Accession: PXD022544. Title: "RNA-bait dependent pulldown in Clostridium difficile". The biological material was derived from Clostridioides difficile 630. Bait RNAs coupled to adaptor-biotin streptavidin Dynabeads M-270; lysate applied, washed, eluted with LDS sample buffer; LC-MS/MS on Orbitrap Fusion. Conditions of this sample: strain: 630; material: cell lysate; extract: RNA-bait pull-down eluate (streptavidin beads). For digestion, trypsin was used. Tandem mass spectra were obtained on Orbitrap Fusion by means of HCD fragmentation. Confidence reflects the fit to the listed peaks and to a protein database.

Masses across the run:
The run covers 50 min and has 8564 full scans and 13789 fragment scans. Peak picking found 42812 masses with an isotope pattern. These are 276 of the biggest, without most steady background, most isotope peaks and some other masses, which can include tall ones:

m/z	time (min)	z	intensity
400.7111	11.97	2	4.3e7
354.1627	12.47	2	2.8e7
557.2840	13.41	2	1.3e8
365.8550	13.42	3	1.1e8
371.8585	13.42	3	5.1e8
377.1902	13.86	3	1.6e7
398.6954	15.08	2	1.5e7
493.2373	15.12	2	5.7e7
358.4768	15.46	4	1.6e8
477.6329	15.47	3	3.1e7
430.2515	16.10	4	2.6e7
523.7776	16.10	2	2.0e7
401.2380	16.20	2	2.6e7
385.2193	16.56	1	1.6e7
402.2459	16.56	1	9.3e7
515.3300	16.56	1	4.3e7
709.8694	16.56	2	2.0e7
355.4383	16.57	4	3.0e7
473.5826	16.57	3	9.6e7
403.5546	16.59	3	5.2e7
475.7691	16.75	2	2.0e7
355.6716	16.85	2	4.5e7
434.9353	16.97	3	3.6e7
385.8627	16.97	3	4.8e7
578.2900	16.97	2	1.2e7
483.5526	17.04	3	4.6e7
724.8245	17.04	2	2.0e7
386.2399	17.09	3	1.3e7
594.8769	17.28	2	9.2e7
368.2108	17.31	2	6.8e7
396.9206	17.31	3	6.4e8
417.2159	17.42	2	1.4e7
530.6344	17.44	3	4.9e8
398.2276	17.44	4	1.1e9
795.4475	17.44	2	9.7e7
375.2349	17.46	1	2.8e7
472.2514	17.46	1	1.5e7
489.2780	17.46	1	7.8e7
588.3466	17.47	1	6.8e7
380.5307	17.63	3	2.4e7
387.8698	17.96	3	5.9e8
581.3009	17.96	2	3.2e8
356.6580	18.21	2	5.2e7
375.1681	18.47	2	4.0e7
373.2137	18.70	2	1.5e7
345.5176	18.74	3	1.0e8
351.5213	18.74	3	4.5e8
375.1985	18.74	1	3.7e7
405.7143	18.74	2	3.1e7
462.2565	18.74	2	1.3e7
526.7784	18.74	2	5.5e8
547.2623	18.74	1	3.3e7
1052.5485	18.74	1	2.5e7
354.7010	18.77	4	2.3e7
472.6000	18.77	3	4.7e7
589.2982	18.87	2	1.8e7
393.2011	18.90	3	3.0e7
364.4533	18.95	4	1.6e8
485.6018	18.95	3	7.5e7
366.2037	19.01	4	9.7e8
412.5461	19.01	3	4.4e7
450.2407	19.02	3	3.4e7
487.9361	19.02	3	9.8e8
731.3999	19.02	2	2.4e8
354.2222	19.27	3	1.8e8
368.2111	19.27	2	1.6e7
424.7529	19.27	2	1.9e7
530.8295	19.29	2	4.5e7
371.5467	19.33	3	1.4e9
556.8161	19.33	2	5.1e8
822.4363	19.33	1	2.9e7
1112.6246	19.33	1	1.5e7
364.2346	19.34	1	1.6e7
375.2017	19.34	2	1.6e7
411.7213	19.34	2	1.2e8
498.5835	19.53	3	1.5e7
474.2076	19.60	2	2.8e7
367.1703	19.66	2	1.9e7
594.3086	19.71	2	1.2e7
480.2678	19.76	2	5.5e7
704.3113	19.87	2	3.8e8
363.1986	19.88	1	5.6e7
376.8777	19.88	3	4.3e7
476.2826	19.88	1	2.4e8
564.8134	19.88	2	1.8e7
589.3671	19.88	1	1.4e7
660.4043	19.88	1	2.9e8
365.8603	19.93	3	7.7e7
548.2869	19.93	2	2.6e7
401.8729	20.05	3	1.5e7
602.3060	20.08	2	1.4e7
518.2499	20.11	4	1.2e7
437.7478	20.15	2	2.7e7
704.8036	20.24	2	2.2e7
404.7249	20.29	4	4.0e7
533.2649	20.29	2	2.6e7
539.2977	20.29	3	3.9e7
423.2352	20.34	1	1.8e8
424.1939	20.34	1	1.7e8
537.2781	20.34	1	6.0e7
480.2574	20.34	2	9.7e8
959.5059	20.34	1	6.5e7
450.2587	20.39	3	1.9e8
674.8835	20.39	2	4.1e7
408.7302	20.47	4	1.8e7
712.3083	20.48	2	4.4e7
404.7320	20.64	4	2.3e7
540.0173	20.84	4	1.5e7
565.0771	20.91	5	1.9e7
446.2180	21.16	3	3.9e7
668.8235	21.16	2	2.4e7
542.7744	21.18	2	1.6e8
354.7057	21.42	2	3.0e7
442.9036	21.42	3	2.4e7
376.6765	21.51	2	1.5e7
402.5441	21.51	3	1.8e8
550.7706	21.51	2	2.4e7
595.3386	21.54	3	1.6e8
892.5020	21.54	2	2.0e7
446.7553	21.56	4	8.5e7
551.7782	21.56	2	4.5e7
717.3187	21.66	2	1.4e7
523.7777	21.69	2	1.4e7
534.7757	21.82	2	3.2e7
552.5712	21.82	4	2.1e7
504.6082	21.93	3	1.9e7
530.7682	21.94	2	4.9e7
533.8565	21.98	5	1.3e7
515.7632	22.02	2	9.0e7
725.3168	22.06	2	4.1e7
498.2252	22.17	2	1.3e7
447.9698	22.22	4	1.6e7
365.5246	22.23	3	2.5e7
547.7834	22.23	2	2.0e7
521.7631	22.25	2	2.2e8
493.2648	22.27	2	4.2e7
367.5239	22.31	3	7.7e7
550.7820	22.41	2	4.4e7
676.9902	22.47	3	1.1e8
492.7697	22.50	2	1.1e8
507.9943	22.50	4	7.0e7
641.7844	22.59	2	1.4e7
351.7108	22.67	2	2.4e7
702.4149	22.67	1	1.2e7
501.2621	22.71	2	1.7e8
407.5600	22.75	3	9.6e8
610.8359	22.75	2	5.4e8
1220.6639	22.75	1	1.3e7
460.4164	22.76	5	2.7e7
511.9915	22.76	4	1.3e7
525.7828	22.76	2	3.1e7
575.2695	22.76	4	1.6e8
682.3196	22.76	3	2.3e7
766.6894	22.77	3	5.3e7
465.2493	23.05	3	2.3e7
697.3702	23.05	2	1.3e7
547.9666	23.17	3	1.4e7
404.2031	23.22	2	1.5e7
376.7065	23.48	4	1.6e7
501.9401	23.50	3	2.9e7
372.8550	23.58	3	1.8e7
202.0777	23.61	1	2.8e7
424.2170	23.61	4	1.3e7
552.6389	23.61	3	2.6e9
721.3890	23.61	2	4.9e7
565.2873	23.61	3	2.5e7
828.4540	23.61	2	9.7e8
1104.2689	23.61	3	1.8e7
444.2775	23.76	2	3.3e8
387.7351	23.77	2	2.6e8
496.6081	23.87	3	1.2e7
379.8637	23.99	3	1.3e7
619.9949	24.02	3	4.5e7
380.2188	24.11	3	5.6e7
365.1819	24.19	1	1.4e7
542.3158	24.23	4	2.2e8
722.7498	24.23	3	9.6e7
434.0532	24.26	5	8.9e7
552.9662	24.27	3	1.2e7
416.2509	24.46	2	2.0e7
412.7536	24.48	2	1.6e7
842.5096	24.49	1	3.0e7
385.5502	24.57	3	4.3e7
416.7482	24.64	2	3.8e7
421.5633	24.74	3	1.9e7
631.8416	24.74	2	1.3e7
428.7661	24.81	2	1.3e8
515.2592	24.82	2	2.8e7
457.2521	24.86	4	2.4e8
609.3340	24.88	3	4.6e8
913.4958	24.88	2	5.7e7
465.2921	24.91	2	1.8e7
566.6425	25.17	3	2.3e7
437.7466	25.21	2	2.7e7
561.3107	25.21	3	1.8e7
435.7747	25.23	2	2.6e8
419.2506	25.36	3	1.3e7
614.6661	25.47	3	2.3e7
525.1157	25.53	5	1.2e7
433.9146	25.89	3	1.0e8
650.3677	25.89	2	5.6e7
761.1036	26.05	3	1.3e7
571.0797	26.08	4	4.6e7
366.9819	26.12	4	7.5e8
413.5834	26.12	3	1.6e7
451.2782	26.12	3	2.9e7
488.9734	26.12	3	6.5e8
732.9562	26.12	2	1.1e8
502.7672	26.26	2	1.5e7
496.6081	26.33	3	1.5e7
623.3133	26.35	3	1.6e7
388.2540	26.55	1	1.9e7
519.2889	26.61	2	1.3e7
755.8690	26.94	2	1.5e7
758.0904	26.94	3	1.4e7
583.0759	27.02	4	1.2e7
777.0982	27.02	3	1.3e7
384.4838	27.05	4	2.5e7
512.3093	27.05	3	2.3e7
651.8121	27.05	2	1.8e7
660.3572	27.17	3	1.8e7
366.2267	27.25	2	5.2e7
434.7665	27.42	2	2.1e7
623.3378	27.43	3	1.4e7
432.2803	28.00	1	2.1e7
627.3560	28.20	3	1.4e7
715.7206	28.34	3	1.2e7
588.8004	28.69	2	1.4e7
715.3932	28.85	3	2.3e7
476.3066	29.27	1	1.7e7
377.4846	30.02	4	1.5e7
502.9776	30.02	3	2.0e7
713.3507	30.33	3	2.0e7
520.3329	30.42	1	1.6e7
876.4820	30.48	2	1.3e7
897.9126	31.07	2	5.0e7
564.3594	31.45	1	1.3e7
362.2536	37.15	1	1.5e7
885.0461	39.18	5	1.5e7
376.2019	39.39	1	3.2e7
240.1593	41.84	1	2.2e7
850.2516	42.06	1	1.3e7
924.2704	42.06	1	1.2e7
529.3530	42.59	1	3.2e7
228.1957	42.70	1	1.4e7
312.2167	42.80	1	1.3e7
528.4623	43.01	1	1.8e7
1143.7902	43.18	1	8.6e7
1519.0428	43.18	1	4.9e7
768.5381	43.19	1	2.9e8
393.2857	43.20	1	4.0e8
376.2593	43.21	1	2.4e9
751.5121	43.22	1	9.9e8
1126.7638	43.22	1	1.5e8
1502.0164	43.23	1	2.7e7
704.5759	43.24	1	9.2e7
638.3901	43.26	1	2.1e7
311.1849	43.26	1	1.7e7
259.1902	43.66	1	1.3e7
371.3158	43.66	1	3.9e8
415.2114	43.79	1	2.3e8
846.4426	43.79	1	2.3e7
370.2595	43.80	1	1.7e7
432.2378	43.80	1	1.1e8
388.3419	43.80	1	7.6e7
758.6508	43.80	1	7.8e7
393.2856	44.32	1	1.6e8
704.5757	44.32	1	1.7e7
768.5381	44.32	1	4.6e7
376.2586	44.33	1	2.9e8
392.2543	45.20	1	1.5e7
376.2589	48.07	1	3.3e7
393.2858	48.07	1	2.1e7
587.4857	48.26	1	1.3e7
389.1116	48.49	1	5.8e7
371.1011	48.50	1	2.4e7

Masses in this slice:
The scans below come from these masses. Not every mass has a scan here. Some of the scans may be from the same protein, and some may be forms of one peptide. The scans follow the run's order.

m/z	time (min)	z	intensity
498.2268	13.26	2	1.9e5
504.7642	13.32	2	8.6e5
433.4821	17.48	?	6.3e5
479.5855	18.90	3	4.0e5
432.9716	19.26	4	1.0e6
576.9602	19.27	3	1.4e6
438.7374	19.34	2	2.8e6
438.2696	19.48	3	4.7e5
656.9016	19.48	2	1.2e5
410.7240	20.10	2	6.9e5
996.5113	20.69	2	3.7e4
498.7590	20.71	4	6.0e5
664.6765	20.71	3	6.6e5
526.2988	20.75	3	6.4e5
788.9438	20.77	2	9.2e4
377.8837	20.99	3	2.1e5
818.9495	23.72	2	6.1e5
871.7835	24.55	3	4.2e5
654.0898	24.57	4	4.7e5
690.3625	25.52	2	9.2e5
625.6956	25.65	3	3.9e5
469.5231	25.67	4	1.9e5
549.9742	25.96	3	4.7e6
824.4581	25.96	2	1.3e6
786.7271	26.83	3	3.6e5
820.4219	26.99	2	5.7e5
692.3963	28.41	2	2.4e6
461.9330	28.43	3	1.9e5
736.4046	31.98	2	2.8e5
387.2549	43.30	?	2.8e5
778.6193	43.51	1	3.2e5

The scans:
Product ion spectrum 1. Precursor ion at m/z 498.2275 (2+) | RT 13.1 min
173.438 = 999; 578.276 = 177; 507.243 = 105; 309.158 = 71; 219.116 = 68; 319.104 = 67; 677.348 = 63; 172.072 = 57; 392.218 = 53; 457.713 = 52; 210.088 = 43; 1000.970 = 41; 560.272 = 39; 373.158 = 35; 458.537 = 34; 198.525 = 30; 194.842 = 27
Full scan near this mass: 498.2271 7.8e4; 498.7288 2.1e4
Annotation: y4 392.218 | y5 507.243 | y6 578.276 | y7 677.348 | b2 172.072 | b3 319.104 | y6-H2O 560.272
What it could be:
#1 GNM(ox)VAN(deam)GTSK, high

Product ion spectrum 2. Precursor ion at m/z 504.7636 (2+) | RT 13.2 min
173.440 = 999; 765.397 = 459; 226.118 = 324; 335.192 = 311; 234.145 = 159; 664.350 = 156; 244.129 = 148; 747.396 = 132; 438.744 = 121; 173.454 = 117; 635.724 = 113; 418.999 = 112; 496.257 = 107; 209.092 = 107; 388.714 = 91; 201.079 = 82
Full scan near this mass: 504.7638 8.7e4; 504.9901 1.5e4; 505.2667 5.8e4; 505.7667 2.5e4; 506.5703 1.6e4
Annotation: y2 234.145 | y3 335.192 | y6 664.350 | y7 765.397 | b2 244.129 | b2-H2O 226.118
What it could be:
#1 DKTETVTSK, high

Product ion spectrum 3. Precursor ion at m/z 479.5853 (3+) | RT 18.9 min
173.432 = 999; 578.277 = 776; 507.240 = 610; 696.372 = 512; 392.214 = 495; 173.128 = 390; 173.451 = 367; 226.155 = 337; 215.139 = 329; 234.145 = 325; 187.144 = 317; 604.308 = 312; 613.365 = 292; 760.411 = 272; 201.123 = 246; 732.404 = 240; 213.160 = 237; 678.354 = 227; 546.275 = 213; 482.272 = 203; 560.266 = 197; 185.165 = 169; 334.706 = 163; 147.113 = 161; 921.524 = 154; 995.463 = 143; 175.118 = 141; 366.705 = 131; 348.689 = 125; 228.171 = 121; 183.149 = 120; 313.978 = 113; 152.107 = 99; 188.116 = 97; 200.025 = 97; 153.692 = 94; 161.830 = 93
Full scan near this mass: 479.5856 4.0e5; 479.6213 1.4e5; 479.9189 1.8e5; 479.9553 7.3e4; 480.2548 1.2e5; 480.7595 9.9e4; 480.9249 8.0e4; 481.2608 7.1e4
Compared with scan 1, the neutral mass is about 441.29 Da heavier. Recurring here: that scan's y4, y5 and y6. Moved by the same mass: scan 1's b2 to 613.365 (b6 here), b3 to 760.411 (b7 here).
Annotation: y1 147.113 | y2 234.145 | y4 392.214 | y5 507.240 | y6 578.277 | b2 215.139 | b6 613.365 | b7 760.411 | y6-H2O 560.266 | a2 187.144 | a7 732.404
What it could be:
#1 LTVKGNM(ox)VAN(deam)GTSK, high

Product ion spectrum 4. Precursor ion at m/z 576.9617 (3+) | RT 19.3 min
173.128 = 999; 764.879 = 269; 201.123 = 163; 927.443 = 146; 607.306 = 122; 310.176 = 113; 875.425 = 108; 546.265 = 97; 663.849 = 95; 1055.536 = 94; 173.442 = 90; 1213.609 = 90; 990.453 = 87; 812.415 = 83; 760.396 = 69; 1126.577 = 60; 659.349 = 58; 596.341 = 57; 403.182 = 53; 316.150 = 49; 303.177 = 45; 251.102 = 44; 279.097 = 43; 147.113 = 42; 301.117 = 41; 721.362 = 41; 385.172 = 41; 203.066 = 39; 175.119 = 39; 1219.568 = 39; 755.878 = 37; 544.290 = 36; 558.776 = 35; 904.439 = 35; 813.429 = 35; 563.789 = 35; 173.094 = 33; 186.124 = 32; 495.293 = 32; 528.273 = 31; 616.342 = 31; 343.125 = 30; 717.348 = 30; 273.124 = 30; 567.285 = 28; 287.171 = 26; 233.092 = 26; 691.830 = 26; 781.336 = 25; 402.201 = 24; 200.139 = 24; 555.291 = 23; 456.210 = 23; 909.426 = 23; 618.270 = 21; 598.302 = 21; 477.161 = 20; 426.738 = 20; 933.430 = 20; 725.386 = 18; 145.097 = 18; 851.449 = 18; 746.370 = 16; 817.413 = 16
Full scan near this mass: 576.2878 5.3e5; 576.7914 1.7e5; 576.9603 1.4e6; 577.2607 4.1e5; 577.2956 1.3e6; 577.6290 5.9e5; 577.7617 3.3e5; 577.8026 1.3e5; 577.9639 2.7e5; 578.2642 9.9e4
Annotation: y1 147.113 | y2 310.176 | y4 495.293 | y5 596.341 | y6 725.386 | y7 812.415 | y8 927.443 | y9 1055.536 | y9++ 528.273 | y10 1126.577 | y10++ 563.789 | y11 1213.609 | y11++ 607.306 | y12++ 663.849 | y13++ 721.362 | y14++ 764.879 | b2 201.123 | b4 403.182 | y8-H2O 909.426 | y11-H2O++ 598.302 | y14-H2O++ 755.878 | b4-H2O 385.172 | a2 173.128 | internal-GK 186.124 | internal-AK 200.139 | internal-SD 203.066 | internal-SAK 287.171 | internal-ISD 316.150 | internal-SAKD 402.201
What it could be:
#1 SISDISAKDSETGKYK, high

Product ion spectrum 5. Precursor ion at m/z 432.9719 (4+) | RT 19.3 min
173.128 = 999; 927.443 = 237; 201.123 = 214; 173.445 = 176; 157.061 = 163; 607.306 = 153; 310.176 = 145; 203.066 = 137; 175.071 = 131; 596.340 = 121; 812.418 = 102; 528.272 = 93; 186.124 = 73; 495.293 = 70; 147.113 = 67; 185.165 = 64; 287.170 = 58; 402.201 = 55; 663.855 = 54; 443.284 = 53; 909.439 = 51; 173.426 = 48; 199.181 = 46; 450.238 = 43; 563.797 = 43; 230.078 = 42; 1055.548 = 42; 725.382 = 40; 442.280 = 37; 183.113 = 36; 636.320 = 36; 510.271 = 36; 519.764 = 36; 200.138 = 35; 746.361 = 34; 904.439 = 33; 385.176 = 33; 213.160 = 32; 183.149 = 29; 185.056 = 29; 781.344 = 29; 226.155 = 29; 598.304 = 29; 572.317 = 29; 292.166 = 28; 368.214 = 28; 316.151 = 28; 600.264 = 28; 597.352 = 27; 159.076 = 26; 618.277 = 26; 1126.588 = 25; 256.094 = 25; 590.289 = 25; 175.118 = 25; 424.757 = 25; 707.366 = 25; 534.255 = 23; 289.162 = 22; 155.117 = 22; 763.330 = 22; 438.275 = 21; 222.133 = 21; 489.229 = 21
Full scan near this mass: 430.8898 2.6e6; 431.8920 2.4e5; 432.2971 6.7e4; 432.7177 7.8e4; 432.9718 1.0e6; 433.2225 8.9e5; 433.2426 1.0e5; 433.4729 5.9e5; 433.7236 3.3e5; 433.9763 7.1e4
The same neutral mass as scan 4, in a different charge state and at about the same time. Shared peaks include scan 4's y6, y7, y8, y9, y9++, y10++, y11++ and y12++.
Annotation: y1 147.113 | y2 310.176 | y3 438.275 | y4 495.293 | y5 596.340 | y6 725.382 | y7 812.418 | y8 927.443 | y9 1055.548 | y9++ 528.272 | y10++ 563.797 | y11++ 607.306 | y12++ 663.855 | b2 201.123 | y2-H2O 292.166 | y6-H2O 707.366 | y8-H2O 909.439 | y9-NH3++ 519.764 | y11-H2O++ 598.304 | b2-H2O 183.113 | b4-H2O 385.176 | a2 173.128 | internal-SA 159.076 | internal-SD-CO 175.071 | internal-SD-H2O 185.056 | internal-GK 186.124 | internal-AK 200.138 | internal-SD 203.066 | internal-SAK 287.170 | internal-ISD 316.151 | internal-SAKD 402.201 | internal-TGKY 450.238
What it could be:
#1 SISDISAKDSETGKYK, high

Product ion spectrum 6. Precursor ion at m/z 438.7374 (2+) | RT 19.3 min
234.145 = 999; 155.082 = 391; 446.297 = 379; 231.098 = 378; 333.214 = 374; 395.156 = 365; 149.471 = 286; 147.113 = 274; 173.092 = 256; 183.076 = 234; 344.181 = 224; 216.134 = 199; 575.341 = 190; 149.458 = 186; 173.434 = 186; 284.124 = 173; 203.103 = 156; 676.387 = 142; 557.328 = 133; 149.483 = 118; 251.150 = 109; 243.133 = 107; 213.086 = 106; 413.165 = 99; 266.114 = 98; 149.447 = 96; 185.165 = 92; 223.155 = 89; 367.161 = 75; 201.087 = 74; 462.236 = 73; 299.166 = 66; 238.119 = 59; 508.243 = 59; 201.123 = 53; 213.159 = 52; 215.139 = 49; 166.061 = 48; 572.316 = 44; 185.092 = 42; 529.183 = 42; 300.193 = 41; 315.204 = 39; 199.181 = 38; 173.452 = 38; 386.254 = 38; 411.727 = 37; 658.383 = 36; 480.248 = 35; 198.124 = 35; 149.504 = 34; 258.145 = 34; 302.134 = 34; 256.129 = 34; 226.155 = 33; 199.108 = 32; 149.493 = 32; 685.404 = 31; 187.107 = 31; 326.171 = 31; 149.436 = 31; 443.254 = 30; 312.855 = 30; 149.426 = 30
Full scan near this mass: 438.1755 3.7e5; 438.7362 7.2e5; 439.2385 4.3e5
Annotation: y1 147.113 | y2 234.145 | y3 333.214 | y4 446.297 | y5 575.341 | y6 676.387 | b2 201.087 | b3 302.134 | y2-H2O 216.134 | y3-H2O 315.204 | y4-NH3++ 215.139 | y5-H2O 557.328 | y6-H2O 658.383 | b2-H2O 183.076 | b3-H2O 284.124 | b4-H2O 413.165 | a2 173.092 | internal-LV-CO 185.165 | internal-VS 187.107 | internal-TE-CO 203.103 | internal-TE-H2O 213.086 | internal-LV 213.159 | internal-TE 231.098 | internal-EL 243.133 | internal-LVS 300.193 | internal-TEL-H2O 326.171 | internal-TEL 344.181
What it could be:
#1 EATELVSK, high

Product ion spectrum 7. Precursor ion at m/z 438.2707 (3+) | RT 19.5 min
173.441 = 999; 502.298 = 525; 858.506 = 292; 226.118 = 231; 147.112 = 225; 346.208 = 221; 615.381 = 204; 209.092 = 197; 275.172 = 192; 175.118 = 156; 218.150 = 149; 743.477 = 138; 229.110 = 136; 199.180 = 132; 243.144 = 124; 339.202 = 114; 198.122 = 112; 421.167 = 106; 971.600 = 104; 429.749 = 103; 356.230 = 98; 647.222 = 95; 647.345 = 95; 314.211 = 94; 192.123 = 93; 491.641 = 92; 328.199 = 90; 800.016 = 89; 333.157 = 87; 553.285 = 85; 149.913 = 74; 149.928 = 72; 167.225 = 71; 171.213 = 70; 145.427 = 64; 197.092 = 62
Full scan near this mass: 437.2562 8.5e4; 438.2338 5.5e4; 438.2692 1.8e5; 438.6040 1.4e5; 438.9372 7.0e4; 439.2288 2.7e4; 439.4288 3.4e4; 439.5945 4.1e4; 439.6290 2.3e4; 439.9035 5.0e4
Annotation: y1 147.112 | y2 218.150 | y3 275.172 | y4 346.208 | y6 502.298 | y7 615.381 | y8 743.477 | y9 858.506 | y4-H2O 328.199 | b2-NH3 197.092 | internal-NK 243.144 | internal-NKI 356.230
What it could be:
#1 VNKIDKLGVAGAK, high

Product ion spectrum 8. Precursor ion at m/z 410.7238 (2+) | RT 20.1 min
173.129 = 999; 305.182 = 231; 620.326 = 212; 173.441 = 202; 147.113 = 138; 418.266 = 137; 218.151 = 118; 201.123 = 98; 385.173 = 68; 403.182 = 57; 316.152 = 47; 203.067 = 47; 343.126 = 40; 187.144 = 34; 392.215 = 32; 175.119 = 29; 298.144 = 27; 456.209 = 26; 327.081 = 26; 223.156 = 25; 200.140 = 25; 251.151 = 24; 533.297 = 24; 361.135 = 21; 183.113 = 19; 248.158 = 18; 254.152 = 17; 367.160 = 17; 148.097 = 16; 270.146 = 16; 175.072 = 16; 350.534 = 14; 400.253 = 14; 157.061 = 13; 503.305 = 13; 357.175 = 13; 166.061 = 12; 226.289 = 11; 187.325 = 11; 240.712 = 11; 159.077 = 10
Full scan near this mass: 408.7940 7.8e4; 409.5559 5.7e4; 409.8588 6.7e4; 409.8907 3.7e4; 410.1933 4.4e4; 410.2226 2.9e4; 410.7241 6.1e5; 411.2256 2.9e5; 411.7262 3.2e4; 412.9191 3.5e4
Against scan 4, this peptide measures about 908.43 Da lighter. The peaks in common include that scan's b2, b4 and y1. Shifted by that mass: scan 4's y10 to 218.151 (y2 here), y11 to 305.182 (y3 here).
Annotation: y1 147.113 | y2 218.151 | y3 305.182 | y4 418.266 | y5 533.297 | y6 620.326 | b2 201.123 | b4 403.182 | y2-H2O 200.140 | y4-H2O 400.253 | b2-H2O 183.113 | b3-H2O 270.146 | b4-H2O 385.173 | a2 173.129 | internal-SA 159.077 | internal-SD-CO 175.072 | internal-SD 203.067 | internal-ISD 316.152
What it could be:
#1 SISDISAK, high

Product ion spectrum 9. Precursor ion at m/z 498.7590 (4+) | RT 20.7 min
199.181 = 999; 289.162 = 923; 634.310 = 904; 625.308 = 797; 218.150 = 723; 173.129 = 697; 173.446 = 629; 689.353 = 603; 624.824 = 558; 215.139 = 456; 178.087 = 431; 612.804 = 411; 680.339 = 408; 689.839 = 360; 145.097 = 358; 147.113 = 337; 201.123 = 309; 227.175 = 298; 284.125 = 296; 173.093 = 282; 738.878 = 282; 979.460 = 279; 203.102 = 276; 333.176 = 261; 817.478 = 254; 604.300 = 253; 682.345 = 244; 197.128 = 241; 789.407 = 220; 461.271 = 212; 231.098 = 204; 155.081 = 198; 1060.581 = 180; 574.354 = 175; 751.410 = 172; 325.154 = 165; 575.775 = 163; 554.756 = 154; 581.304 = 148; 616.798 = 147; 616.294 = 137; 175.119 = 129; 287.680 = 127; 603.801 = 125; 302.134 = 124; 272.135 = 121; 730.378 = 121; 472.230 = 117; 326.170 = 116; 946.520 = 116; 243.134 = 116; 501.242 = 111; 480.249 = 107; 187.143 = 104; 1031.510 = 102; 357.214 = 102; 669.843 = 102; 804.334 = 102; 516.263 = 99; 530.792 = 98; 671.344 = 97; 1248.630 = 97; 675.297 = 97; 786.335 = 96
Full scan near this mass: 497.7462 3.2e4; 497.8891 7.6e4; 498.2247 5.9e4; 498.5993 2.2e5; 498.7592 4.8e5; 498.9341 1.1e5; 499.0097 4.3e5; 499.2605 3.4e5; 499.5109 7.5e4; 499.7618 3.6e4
Annotation: y1 147.113 | y2 218.150 | y3 333.176 | y4 461.271 | y5 574.354 | y5++ 287.680 | y7 817.478 | y8 946.520 | y9 1060.581 | y9++ 530.792 | y10++ 581.304 | y11 1248.630 | y11++ 624.824 | y12++ 689.353 | y13++ 738.878 | y14++ 789.407 | b2 173.093 | b3 302.134 | b5 516.263 | y2-NH3 201.123 | y12-H2O++ 680.339 | y13-NH3++ 730.378 | b2-H2O 155.081 | b3-H2O 284.125 | a2 145.097 | internal-KDL 357.214
What it could be:
#1 ATELTVESTNEKDLKDAK, high

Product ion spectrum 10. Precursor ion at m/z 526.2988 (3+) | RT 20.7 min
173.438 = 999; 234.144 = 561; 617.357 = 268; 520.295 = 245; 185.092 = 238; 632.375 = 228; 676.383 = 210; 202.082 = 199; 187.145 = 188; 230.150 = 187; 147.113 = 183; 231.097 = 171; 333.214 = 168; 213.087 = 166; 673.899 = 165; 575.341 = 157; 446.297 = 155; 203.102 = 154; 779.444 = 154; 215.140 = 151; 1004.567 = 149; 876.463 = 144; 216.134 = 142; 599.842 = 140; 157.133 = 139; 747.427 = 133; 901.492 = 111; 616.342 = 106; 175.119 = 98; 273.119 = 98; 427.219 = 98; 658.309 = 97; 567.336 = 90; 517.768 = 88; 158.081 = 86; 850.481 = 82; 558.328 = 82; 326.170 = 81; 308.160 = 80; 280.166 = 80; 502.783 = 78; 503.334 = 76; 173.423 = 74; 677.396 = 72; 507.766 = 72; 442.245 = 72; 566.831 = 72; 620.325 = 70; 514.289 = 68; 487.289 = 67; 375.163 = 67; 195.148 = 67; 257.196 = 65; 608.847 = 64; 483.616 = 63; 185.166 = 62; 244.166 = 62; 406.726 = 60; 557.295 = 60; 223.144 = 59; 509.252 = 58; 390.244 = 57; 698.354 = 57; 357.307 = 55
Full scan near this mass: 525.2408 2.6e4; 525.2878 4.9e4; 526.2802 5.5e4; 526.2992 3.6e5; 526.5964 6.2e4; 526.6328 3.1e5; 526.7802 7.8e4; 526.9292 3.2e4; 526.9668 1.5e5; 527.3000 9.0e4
Relative to scan 6, the neutral mass is about 700.41 Da heavier. Recurring here: that scan's y1, y2, y3, y4, y5 and y6. Shifted by that mass: scan 6's b2 to 901.492 (b8 here).
Annotation: y1 147.113 | y2 234.144 | y3 333.214 | y4 446.297 | y5 575.341 | y6 676.383 | y7 747.427 | y8 876.463 | y9 1004.567 | y9++ 502.783 | y10++ 566.831 | y11++ 617.357 | y12++ 673.899 | b2 231.097 | b8 901.492 | y2-H2O 216.134 | y4-NH3++ 215.140 | y10-NH3++ 558.328 | y11-NH3++ 608.847 | b2-H2O 213.087 | b3-H2O 326.170 | b4-H2O 427.219 | b7-H2O++ 406.726 | b8-H2O++ 442.245 | b10-H2O++ 557.295 | a2 203.102 | p-H2O+++ 520.295 | internal-TK 230.150 | internal-KK 257.196 | internal-TKKE 487.289 | y10++ iso1 567.336
What it could be:
#1 ETITKKEATELVSK, high

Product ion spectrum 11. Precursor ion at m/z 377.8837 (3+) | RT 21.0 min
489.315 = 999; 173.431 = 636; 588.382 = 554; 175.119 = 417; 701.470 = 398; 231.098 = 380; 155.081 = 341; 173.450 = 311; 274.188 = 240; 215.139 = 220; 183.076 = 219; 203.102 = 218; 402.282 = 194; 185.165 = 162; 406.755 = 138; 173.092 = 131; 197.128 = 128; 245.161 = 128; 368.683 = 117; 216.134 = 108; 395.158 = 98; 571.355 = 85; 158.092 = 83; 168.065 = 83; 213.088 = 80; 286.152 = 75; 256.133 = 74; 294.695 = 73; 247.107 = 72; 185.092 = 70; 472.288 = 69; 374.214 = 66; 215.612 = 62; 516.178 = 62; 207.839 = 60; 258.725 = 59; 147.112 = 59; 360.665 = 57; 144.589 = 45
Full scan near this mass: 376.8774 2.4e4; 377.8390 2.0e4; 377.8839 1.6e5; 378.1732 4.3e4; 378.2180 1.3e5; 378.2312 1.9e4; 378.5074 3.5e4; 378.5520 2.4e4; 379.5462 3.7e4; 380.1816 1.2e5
Against scan 6, the neutral mass is about 255.17 Da heavier. Shifted by that mass: that scan's y1 to 402.282 (y3 here), y2 to 489.315 (y4 here), y3 to 588.382 (y5 here), y4 to 701.470 (y6 here).
Annotation: y1 175.119 | y2 274.188 | y3 402.282 | y4 489.315 | y4++ 245.161 | y5 588.382 | y5++ 294.695 | y6 701.470 | y1-NH3 158.092 | y4-NH3 472.288 | y5-NH3 571.355 | y7-H2O++ 406.755 | b2-H2O 183.076 | a2 173.092 | internal-TE-CO 203.102 | internal-TE-H2O 213.088 | internal-SK 216.134 | internal-TE 231.098
What it could be:
#1 EATELVSKVR, high

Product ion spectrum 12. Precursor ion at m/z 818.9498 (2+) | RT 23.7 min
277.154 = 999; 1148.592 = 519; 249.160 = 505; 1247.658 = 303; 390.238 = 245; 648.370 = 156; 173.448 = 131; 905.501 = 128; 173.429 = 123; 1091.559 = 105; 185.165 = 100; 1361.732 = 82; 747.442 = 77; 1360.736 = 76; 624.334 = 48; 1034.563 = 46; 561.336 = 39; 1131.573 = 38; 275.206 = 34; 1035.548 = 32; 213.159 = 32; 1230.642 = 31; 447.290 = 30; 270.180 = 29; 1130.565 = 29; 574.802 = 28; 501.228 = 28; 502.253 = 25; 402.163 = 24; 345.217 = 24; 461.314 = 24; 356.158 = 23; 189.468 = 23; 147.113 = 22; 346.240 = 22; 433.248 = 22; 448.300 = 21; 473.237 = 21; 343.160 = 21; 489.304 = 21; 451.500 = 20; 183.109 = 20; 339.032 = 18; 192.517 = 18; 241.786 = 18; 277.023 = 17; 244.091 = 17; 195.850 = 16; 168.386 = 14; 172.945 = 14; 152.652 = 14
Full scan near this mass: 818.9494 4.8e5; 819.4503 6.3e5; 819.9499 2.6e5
Annotation: y1 147.113 | y2 275.206 | y3 346.240 | y4 447.290 | y5 561.336 | y6 648.370 | y7 747.442 | y9 905.501 | y10 1034.563 | y11 1091.559 | y12 1148.592 | y12++ 574.802 | y13 1247.658 | y13++ 624.334 | y14 1360.736 | b2 277.154 | b3 390.238 | b4 489.304 | y12-H2O 1130.565 | y12-NH3 1131.573 | y13-NH3 1230.642 | a2 249.160 | a4 461.314 | internal-IV-CO 185.165 | internal-IV 213.159 | internal-GGE 244.091 | internal-IVG 270.180 | internal-VGGE 343.160 | y14 iso1 1361.732
What it could be:
#1 IYIVGGESAVSNTAKK, high

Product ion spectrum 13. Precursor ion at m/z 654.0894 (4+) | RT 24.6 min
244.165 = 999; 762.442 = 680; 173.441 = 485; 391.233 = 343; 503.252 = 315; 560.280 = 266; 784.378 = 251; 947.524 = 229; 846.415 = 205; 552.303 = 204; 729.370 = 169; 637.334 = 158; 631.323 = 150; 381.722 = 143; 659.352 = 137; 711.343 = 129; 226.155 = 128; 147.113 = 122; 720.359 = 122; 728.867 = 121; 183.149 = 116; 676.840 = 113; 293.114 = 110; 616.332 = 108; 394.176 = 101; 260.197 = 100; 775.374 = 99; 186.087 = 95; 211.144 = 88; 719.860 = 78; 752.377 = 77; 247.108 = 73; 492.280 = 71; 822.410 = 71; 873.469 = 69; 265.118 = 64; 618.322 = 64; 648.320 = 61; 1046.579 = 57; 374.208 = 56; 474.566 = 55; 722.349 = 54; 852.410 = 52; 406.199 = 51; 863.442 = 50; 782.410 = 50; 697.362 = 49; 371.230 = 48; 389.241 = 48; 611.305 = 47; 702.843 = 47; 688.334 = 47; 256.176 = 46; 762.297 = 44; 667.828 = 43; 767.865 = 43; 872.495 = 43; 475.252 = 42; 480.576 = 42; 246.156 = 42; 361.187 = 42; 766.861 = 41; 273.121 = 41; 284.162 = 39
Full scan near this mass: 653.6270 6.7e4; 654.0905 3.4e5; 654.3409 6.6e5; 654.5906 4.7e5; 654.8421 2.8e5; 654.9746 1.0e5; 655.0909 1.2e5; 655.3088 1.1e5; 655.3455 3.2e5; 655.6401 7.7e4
Annotation: y1 147.113 | y2 260.197 | y3 389.241 | y4 552.303 | y6 762.442 | y6++ 381.722 | y8 947.524 | y9 1046.579 | b2 256.176 | b5 631.323 | b7 846.415 | b11++ 648.320 | b12++ 676.840 | b13++ 720.359 | b13+++ 480.576 | b14++ 784.378 | y3-H2O 371.230 | y7-H2O 872.495 | y7-NH3 873.469 | b9-H2O++ 560.280 | b10-NH3++ 611.305 | b12-H2O++ 667.828 | b13-H2O++ 711.343 | b14-H2O++ 775.374 | internal-PI-CO 183.149 | internal-GQ 186.087 | internal-PI 211.144 | internal-YT-H2O 247.108 | internal-YT 265.118 | internal-GSQ 273.121 | internal-YE 293.114 | internal-PIY 374.208 | internal-IYE 406.199 | internal-PIYE 503.252 | internal-PIYEI 616.332
What it could be:
#1 VRDLM(ox)SQKYTGGSQVGQPIYEIK, high

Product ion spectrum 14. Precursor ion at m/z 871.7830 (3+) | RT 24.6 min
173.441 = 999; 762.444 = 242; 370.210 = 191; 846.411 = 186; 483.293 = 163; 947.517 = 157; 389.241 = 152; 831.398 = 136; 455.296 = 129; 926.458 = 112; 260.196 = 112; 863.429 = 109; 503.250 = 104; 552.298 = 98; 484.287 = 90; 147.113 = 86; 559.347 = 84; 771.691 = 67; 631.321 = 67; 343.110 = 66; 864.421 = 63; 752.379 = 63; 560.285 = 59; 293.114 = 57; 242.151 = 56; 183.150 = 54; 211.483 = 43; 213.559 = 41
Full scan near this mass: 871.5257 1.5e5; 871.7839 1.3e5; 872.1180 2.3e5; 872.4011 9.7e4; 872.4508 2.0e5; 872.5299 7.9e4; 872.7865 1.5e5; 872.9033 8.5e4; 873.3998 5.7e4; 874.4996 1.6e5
Same neutral mass as scan 13, at another charge and at about the same time. The peaks in common include scan 13's b5, b7, y1, y2, y3, y4, y6 and y8.
Annotation: y1 147.113 | y2 260.196 | y3 389.241 | y4 552.298 | y6 762.444 | y8 947.517 | b4 484.287 | b5 631.321 | b7 846.411 | b17++ 926.458 | b9-H2O++ 560.285 | internal-PIYE 503.250
What it could be:
#1 VRDLM(ox)SQKYTGGSQVGQPIYEIK, fairly high

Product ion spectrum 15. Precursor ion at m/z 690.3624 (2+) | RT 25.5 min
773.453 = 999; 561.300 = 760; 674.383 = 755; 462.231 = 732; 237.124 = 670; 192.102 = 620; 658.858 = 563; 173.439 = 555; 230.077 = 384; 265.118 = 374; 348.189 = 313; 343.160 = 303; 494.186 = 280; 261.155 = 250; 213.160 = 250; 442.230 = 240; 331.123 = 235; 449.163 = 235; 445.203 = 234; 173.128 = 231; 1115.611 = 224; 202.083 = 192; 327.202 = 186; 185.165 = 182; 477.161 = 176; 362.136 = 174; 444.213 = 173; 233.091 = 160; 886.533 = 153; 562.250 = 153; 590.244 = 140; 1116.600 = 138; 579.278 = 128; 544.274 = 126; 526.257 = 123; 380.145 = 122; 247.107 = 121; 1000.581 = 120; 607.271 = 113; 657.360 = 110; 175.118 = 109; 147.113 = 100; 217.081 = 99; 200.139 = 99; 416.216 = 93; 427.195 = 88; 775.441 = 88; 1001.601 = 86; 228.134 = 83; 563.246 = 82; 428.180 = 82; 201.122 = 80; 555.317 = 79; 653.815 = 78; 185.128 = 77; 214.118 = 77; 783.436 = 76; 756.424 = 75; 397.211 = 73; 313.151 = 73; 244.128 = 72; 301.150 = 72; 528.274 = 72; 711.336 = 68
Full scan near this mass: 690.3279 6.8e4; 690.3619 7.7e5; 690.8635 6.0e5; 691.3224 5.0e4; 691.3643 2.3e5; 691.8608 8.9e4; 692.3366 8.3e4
Annotation: y1 147.113 | y2 261.155 | y3 348.189 | y4 462.231 | y5 561.300 | y6 674.383 | y7 773.453 | y8 886.533 | y9 1000.581 | y10 1115.611 | b2 265.118 | b3 380.145 | b4 494.186 | b5 607.271 | y2-NH3 244.128 | y4-NH3 445.203 | y5-NH3 544.274 | y6-NH3 657.360 | y7-NH3 756.424 | b2-H2O 247.107 | b3-H2O 362.136 | b4-NH3 477.161 | b5-NH3 590.244 | a2 237.124 | a5 579.278 | internal-IV-CO 185.165 | internal-NI-CO 200.139 | internal-NS 202.083 | internal-IV 213.160 | internal-VN 214.118 | internal-TD 217.081 | internal-NI 228.134 | internal-DN 230.077 | internal-VNS 301.150 | internal-NIV 327.202 | internal-TDN 331.123 | internal-DNI 343.160 | internal-DNIV 442.230
What it could be:
#1 YTDNIVIVNSNK, high

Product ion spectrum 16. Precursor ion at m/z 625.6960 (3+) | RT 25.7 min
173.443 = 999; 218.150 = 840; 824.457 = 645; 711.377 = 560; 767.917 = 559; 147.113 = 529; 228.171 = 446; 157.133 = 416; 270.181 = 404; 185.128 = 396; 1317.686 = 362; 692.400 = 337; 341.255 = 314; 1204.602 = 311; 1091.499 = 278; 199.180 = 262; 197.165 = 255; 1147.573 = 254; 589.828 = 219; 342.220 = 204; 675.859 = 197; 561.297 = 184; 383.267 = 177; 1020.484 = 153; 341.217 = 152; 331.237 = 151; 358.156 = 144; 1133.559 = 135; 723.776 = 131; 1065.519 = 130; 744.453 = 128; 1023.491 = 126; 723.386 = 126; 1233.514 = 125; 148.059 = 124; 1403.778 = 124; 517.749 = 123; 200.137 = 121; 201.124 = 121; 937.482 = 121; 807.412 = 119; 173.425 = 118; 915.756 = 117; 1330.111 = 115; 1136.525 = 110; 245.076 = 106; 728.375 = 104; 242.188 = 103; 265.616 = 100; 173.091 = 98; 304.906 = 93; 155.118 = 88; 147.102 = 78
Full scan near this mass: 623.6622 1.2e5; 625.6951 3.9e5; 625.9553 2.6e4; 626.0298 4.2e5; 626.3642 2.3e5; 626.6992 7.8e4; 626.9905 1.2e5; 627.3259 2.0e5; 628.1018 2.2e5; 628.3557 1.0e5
Annotation: y1 147.113 | y2 218.150 | y3 331.237 | y8 744.453 | y11++ 589.828 | y13++ 675.859 | y14++ 711.377 | y15++ 767.917 | y16++ 824.457 | b2 228.171 | b3 341.255 | y2-H2O 200.137 | y2-NH3 201.124
What it could be:
#1 VKLIAGDDRYATAVAIAK, high

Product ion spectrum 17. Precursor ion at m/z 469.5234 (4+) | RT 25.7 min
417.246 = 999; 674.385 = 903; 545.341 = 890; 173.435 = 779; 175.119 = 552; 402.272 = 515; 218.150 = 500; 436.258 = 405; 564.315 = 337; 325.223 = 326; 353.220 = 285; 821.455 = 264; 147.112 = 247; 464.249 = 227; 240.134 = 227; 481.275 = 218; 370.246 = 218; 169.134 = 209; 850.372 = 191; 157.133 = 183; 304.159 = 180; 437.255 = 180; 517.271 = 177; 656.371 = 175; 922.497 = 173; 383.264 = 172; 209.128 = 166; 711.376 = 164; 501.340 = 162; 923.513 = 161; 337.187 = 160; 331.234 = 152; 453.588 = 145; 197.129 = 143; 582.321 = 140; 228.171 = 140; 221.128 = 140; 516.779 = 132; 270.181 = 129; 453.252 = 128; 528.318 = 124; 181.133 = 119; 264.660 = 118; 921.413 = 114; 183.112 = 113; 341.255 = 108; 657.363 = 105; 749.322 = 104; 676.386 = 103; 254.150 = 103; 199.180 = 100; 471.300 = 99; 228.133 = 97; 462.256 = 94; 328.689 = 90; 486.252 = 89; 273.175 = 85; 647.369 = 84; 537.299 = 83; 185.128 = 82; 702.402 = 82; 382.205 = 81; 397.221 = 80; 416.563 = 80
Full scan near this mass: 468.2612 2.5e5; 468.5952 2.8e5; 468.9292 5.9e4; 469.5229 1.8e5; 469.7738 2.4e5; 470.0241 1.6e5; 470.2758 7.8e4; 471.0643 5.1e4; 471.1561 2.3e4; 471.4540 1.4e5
The same neutral mass as scan 16, in a different charge state and at about the same time. Recurring here: that scan's b2, b3, y1, y2, y3 and y14++.
Annotation: y1 147.112 | y2 218.150 | y3 331.234 | y4 402.272 | y5 501.340 | y14++ 711.376 | b2 228.171 | b3 341.255
What it could be:
#1 VKLIAGDDRYATAVAIAK, fairly high

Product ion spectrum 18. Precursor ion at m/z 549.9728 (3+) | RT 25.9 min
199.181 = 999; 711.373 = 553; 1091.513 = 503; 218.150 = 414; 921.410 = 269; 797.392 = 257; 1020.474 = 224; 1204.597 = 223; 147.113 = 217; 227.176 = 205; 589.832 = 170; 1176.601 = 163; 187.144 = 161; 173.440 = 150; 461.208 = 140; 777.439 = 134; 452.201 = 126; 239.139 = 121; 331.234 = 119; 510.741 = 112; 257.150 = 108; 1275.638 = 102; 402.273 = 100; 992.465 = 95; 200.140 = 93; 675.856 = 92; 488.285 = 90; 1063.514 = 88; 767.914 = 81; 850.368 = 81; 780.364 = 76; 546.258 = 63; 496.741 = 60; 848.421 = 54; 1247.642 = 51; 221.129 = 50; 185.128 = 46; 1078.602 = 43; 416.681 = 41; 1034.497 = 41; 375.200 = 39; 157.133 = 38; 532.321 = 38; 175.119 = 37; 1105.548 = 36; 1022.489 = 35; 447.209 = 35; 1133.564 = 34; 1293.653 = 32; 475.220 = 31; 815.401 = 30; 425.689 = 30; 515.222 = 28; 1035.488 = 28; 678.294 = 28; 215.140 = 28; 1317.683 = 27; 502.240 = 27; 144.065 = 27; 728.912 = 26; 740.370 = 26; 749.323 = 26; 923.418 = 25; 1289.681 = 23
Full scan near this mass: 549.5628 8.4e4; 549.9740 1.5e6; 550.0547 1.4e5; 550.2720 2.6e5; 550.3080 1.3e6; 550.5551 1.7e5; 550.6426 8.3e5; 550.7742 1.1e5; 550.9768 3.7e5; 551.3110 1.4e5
Against scan 17, this peptide measures about 227.17 Da lighter. Shared peaks include that scan's y1, y2, y3, y4 and y14++.
Annotation: y1 147.113 | y2 218.150 | y3 331.234 | y4 402.273 | y10++ 532.321 | y11++ 589.832 | y13++ 675.856 | y14++ 711.373 | y15++ 767.914 | b2 227.176 | b13 1317.683 | y2-H2O 200.140 | a2 199.181 | a13 1289.681 | internal-IA-CO 157.133 | internal-IA 185.128
What it could be:
#1 LIAGDDRYATAVAIAK, high

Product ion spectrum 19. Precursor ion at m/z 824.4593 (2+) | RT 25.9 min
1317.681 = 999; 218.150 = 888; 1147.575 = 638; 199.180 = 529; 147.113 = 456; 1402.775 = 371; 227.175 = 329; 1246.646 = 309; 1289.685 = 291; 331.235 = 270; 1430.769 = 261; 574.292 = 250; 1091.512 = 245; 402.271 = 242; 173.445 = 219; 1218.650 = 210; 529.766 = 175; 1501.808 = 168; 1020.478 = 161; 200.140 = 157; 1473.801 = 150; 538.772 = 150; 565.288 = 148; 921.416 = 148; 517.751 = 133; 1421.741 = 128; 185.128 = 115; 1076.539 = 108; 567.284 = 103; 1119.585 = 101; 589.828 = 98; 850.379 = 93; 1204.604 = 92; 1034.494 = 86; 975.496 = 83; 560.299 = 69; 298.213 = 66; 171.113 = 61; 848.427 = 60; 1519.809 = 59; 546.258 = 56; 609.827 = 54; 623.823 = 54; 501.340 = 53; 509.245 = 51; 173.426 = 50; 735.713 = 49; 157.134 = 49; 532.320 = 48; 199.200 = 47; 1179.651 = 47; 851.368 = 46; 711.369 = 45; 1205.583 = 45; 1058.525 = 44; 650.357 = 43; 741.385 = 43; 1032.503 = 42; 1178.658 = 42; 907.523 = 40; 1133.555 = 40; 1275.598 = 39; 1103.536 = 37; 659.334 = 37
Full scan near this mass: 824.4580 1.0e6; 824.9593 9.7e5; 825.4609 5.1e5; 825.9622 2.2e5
The same neutral mass as scan 18, in a different charge state and at about the same time. Recurring here: scan 18's b13, y1, y2, y3, y4, y10++, y11++ and y14++.
Annotation: y1 147.113 | y2 218.150 | y3 331.235 | y4 402.271 | y5 501.340 | y9 907.523 | y10++ 532.320 | y11 1178.658 | y11++ 589.828 | y14 1421.741 | y14++ 711.369 | b2 227.175 | b3 298.213 | b7 741.385 | b9 975.496 | b10 1076.539 | b10++ 538.772 | b11 1147.575 | b11++ 574.292 | b12 1246.646 | b12++ 623.823 | b13 1317.681 | b13++ 659.334 | b14 1430.769 | b15 1501.808 | y2-H2O 200.140 | b6-H2O 567.284 | b10-H2O 1058.525 | b10-H2O++ 529.766 | b11-H2O++ 565.288 | a2 199.180 | a11 1119.585 | a12 1218.650 | a13 1289.685 | a14 1402.775 | a15 1473.801 | internal-IA-CO 157.134 | internal-AV 171.113 | internal-IA 185.128 | y11 iso1 1179.651
What it could be:
#1 LIAGDDRYATAVAIAK, high

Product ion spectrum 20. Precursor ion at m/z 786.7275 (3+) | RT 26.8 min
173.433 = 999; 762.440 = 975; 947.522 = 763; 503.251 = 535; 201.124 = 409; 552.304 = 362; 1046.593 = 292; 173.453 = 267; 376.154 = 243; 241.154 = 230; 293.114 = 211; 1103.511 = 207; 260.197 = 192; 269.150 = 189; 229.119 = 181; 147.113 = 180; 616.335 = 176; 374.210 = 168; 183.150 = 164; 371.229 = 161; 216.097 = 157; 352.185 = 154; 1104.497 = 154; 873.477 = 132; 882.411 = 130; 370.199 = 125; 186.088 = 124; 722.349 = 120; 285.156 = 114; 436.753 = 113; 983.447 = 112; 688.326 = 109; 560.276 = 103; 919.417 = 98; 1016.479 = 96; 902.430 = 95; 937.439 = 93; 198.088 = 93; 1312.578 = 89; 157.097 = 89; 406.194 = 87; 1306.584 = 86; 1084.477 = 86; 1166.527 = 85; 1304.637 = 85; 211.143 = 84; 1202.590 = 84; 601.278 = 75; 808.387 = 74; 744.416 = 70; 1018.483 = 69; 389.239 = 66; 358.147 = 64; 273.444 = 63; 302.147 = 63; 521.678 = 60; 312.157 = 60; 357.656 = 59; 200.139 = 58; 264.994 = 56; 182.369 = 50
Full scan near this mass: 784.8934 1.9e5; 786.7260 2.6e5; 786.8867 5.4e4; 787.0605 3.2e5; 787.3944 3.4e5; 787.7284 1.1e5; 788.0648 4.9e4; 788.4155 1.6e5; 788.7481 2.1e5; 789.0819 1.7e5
Against scan 14, this peptide measures about 255.17 Da lighter. Recurring here: scan 14's y1, y2, y3, y4, y6 and y8. Shifted by that mass: that scan's b4 to 229.119 (b2 here), b5 to 376.154 (b3 here).
Annotation: y1 147.113 | y2 260.197 | y3 389.239 | y4 552.304 | y6 762.440 | y8 947.522 | y9 1046.593 | b2 229.119 | b3 376.154 | b7 882.411 | b8 983.447 | b12 1312.578 | y3-H2O 371.229 | y7-NH3 873.477 | y7-H2O++ 436.753 | b3-CH4SO 312.157 | b3-H2O 358.147 | b11-H2O 1166.527 | a2 201.124 | internal-VG 157.097 | internal-PI-CO 183.150 | internal-GQ 186.088 | internal-SQ-H2O 198.088 | internal-PI 211.143 | internal-SQ 216.097 | internal-QVG 285.156 | internal-YE 293.114 | internal-PIY 374.210 | internal-PIYE 503.251 | internal-PIYEI 616.335
What it could be:
#1 DLM(ox)SQKYTGGSQVGQPIYEIK, high

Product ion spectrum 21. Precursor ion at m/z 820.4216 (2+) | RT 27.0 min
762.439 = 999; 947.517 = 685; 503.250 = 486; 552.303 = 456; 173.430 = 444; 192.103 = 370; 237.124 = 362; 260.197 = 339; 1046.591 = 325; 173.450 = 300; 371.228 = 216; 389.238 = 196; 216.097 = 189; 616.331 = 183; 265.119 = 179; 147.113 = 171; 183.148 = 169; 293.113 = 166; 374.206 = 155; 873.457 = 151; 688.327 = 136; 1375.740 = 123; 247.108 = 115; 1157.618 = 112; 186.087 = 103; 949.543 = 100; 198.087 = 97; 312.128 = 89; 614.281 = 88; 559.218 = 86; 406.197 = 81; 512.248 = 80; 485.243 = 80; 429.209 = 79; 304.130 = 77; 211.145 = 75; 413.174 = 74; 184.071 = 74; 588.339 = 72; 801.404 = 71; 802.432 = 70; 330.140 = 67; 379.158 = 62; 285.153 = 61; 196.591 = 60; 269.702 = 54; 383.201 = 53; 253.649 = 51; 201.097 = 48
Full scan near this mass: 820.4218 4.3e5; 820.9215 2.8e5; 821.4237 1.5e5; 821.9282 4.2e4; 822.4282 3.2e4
Relative to scan 20, this peptide measures about 718.33 Da lighter. Shared peaks include that scan's y1, y2, y3, y4, y6, y8 and y9. Shifted by that mass: that scan's b8 to 265.119 (b2 here).
Annotation: y1 147.113 | y2 260.197 | y3 389.238 | y4 552.303 | y6 762.439 | y8 947.517 | y9 1046.591 | b2 265.119 | b4 379.158 | y3-H2O 371.228 | y10-NH3 1157.618 | b2-H2O 247.108 | b3-H2O 304.130 | a2 237.124 | internal-PI-CO 183.148 | internal-GQ 186.087 | internal-SQ-H2O 198.087 | internal-PI 211.145 | internal-SQ 216.097 | internal-QVG 285.153 | internal-YE 293.113 | internal-GGSQ 330.140 | internal-PIY 374.206 | internal-IYE 406.197 | internal-PIYE 503.250 | internal-PIYEI 616.331
What it could be:
#1 YTGGSQVGQPIYEIK, high

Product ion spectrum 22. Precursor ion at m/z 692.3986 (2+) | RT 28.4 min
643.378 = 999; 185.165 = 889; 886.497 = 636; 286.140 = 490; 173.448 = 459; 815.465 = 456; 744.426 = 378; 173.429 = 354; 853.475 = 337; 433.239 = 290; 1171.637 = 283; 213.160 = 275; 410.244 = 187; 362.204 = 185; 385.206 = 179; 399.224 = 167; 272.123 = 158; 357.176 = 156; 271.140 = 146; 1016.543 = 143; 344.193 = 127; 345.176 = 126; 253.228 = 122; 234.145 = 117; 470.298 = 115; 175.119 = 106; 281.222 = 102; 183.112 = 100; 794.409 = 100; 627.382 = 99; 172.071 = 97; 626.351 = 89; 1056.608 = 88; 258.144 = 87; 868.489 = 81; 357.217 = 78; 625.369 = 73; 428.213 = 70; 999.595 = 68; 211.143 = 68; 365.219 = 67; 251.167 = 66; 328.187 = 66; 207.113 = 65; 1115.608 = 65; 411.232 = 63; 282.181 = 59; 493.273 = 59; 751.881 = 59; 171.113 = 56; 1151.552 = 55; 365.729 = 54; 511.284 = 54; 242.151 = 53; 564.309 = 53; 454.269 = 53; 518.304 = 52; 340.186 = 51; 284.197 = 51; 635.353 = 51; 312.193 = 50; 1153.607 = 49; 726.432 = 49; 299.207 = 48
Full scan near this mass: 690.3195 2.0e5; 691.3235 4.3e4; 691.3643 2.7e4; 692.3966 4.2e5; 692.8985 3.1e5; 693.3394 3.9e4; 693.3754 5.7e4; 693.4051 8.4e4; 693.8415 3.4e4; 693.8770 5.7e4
Annotation: y2 234.145 | y3 362.204 | y4 433.239 | y6 643.378 | y7 744.426 | y8 815.465 | y9 886.497 | y10 999.595 | y11 1056.608 | y12 1171.637 | b2 213.160 | b3 328.187 | b4 385.206 | y3-H2O 344.193 | y3-NH3 345.176 | y6-H2O 625.369 | y6-NH3 626.351 | y9-H2O 868.489 | a2 185.165 | internal-GL 171.113 | internal-PL 211.143 | internal-GLA 242.151 | internal-VDG 272.123 | internal-PLA 282.181 | internal-DGL 286.140 | internal-TPL 312.193 | internal-DGLA 357.176 | internal-PLAQ 410.244
What it could be:
#1 LVDGLAATPLAQSK, high

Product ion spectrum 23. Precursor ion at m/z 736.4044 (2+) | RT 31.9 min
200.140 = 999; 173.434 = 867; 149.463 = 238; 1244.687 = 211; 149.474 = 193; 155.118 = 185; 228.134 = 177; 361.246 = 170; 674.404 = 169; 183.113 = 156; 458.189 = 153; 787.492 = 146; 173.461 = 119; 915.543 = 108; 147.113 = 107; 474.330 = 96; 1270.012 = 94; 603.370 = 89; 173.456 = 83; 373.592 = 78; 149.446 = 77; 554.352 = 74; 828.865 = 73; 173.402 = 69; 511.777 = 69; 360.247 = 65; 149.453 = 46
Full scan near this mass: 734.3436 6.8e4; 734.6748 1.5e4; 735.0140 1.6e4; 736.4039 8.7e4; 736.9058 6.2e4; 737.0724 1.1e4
Annotation: y1 147.113 | y3 361.246 | y4 474.330 | y5 603.370 | y6 674.404 | y7 787.492 | y8 915.543 | y11 1244.687 | b2 228.134 | b4 458.189 | a2 200.140
What it could be:
#1 NIDDVQLAEITIK, high

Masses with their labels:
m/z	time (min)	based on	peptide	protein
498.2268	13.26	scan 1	GNM(ox)VAN(deam)GTSK	cwp2
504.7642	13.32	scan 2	DKTETVTSK	cwp2
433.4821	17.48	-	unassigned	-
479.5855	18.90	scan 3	LTVKGNM(ox)VAN(deam)GTSK	cwp2
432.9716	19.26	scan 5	SISDISAKDSETGKYK	cwp2
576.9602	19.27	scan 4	SISDISAKDSETGKYK	cwp2
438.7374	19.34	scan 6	EATELVSK	cwp2
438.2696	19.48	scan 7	VNKIDKLGVAGAK	cwp2
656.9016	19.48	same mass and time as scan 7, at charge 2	VNKIDKLGVAGAK	cwp2
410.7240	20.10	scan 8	SISDISAK	cwp2
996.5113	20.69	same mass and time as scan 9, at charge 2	ATELTVESTNEKDLKDAK	cwp2
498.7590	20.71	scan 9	ATELTVESTNEKDLKDAK	cwp2
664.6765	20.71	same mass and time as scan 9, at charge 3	ATELTVESTNEKDLKDAK	cwp2
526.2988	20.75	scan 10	ETITKKEATELVSK	cwp2
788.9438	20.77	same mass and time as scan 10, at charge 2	ETITKKEATELVSK	cwp2
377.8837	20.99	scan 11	EATELVSKVR	cwp2
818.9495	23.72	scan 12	IYIVGGESAVSNTAKK	cwp2
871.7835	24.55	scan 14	VRDLM(ox)SQKYTGGSQVGQPIYEIK	cwp2
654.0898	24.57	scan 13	VRDLM(ox)SQKYTGGSQVGQPIYEIK	cwp2
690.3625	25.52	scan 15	YTDNIVIVNSNK	cwp2
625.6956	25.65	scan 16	VKLIAGDDRYATAVAIAK	cwp2
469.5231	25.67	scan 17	VKLIAGDDRYATAVAIAK	cwp2
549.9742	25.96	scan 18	LIAGDDRYATAVAIAK	cwp2
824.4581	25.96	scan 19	LIAGDDRYATAVAIAK	cwp2
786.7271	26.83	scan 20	DLM(ox)SQKYTGGSQVGQPIYEIK	cwp2
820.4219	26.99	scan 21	YTGGSQVGQPIYEIK	cwp2
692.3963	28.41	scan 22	LVDGLAATPLAQSK	cwp2
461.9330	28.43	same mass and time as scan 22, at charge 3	LVDGLAATPLAQSK	cwp2
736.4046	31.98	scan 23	NIDDVQLAEITIK	cwp2
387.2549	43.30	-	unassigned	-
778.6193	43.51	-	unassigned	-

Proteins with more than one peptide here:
- Scans 1, 2, 3, 4, 5, 6, 7, 8, 9, 10, 11, 12, 13, 14, 15, 16, 17, 18, 19, 20, 21, 22 and 23: 19 peptides of Cell wall binding protein cwp2 (cwp2, Q183M5). These scans cover residues 33-69, 171-179, 213-238, 256-285, 297-314, 323-340, 344-369 and 401-416 of its 623 residues.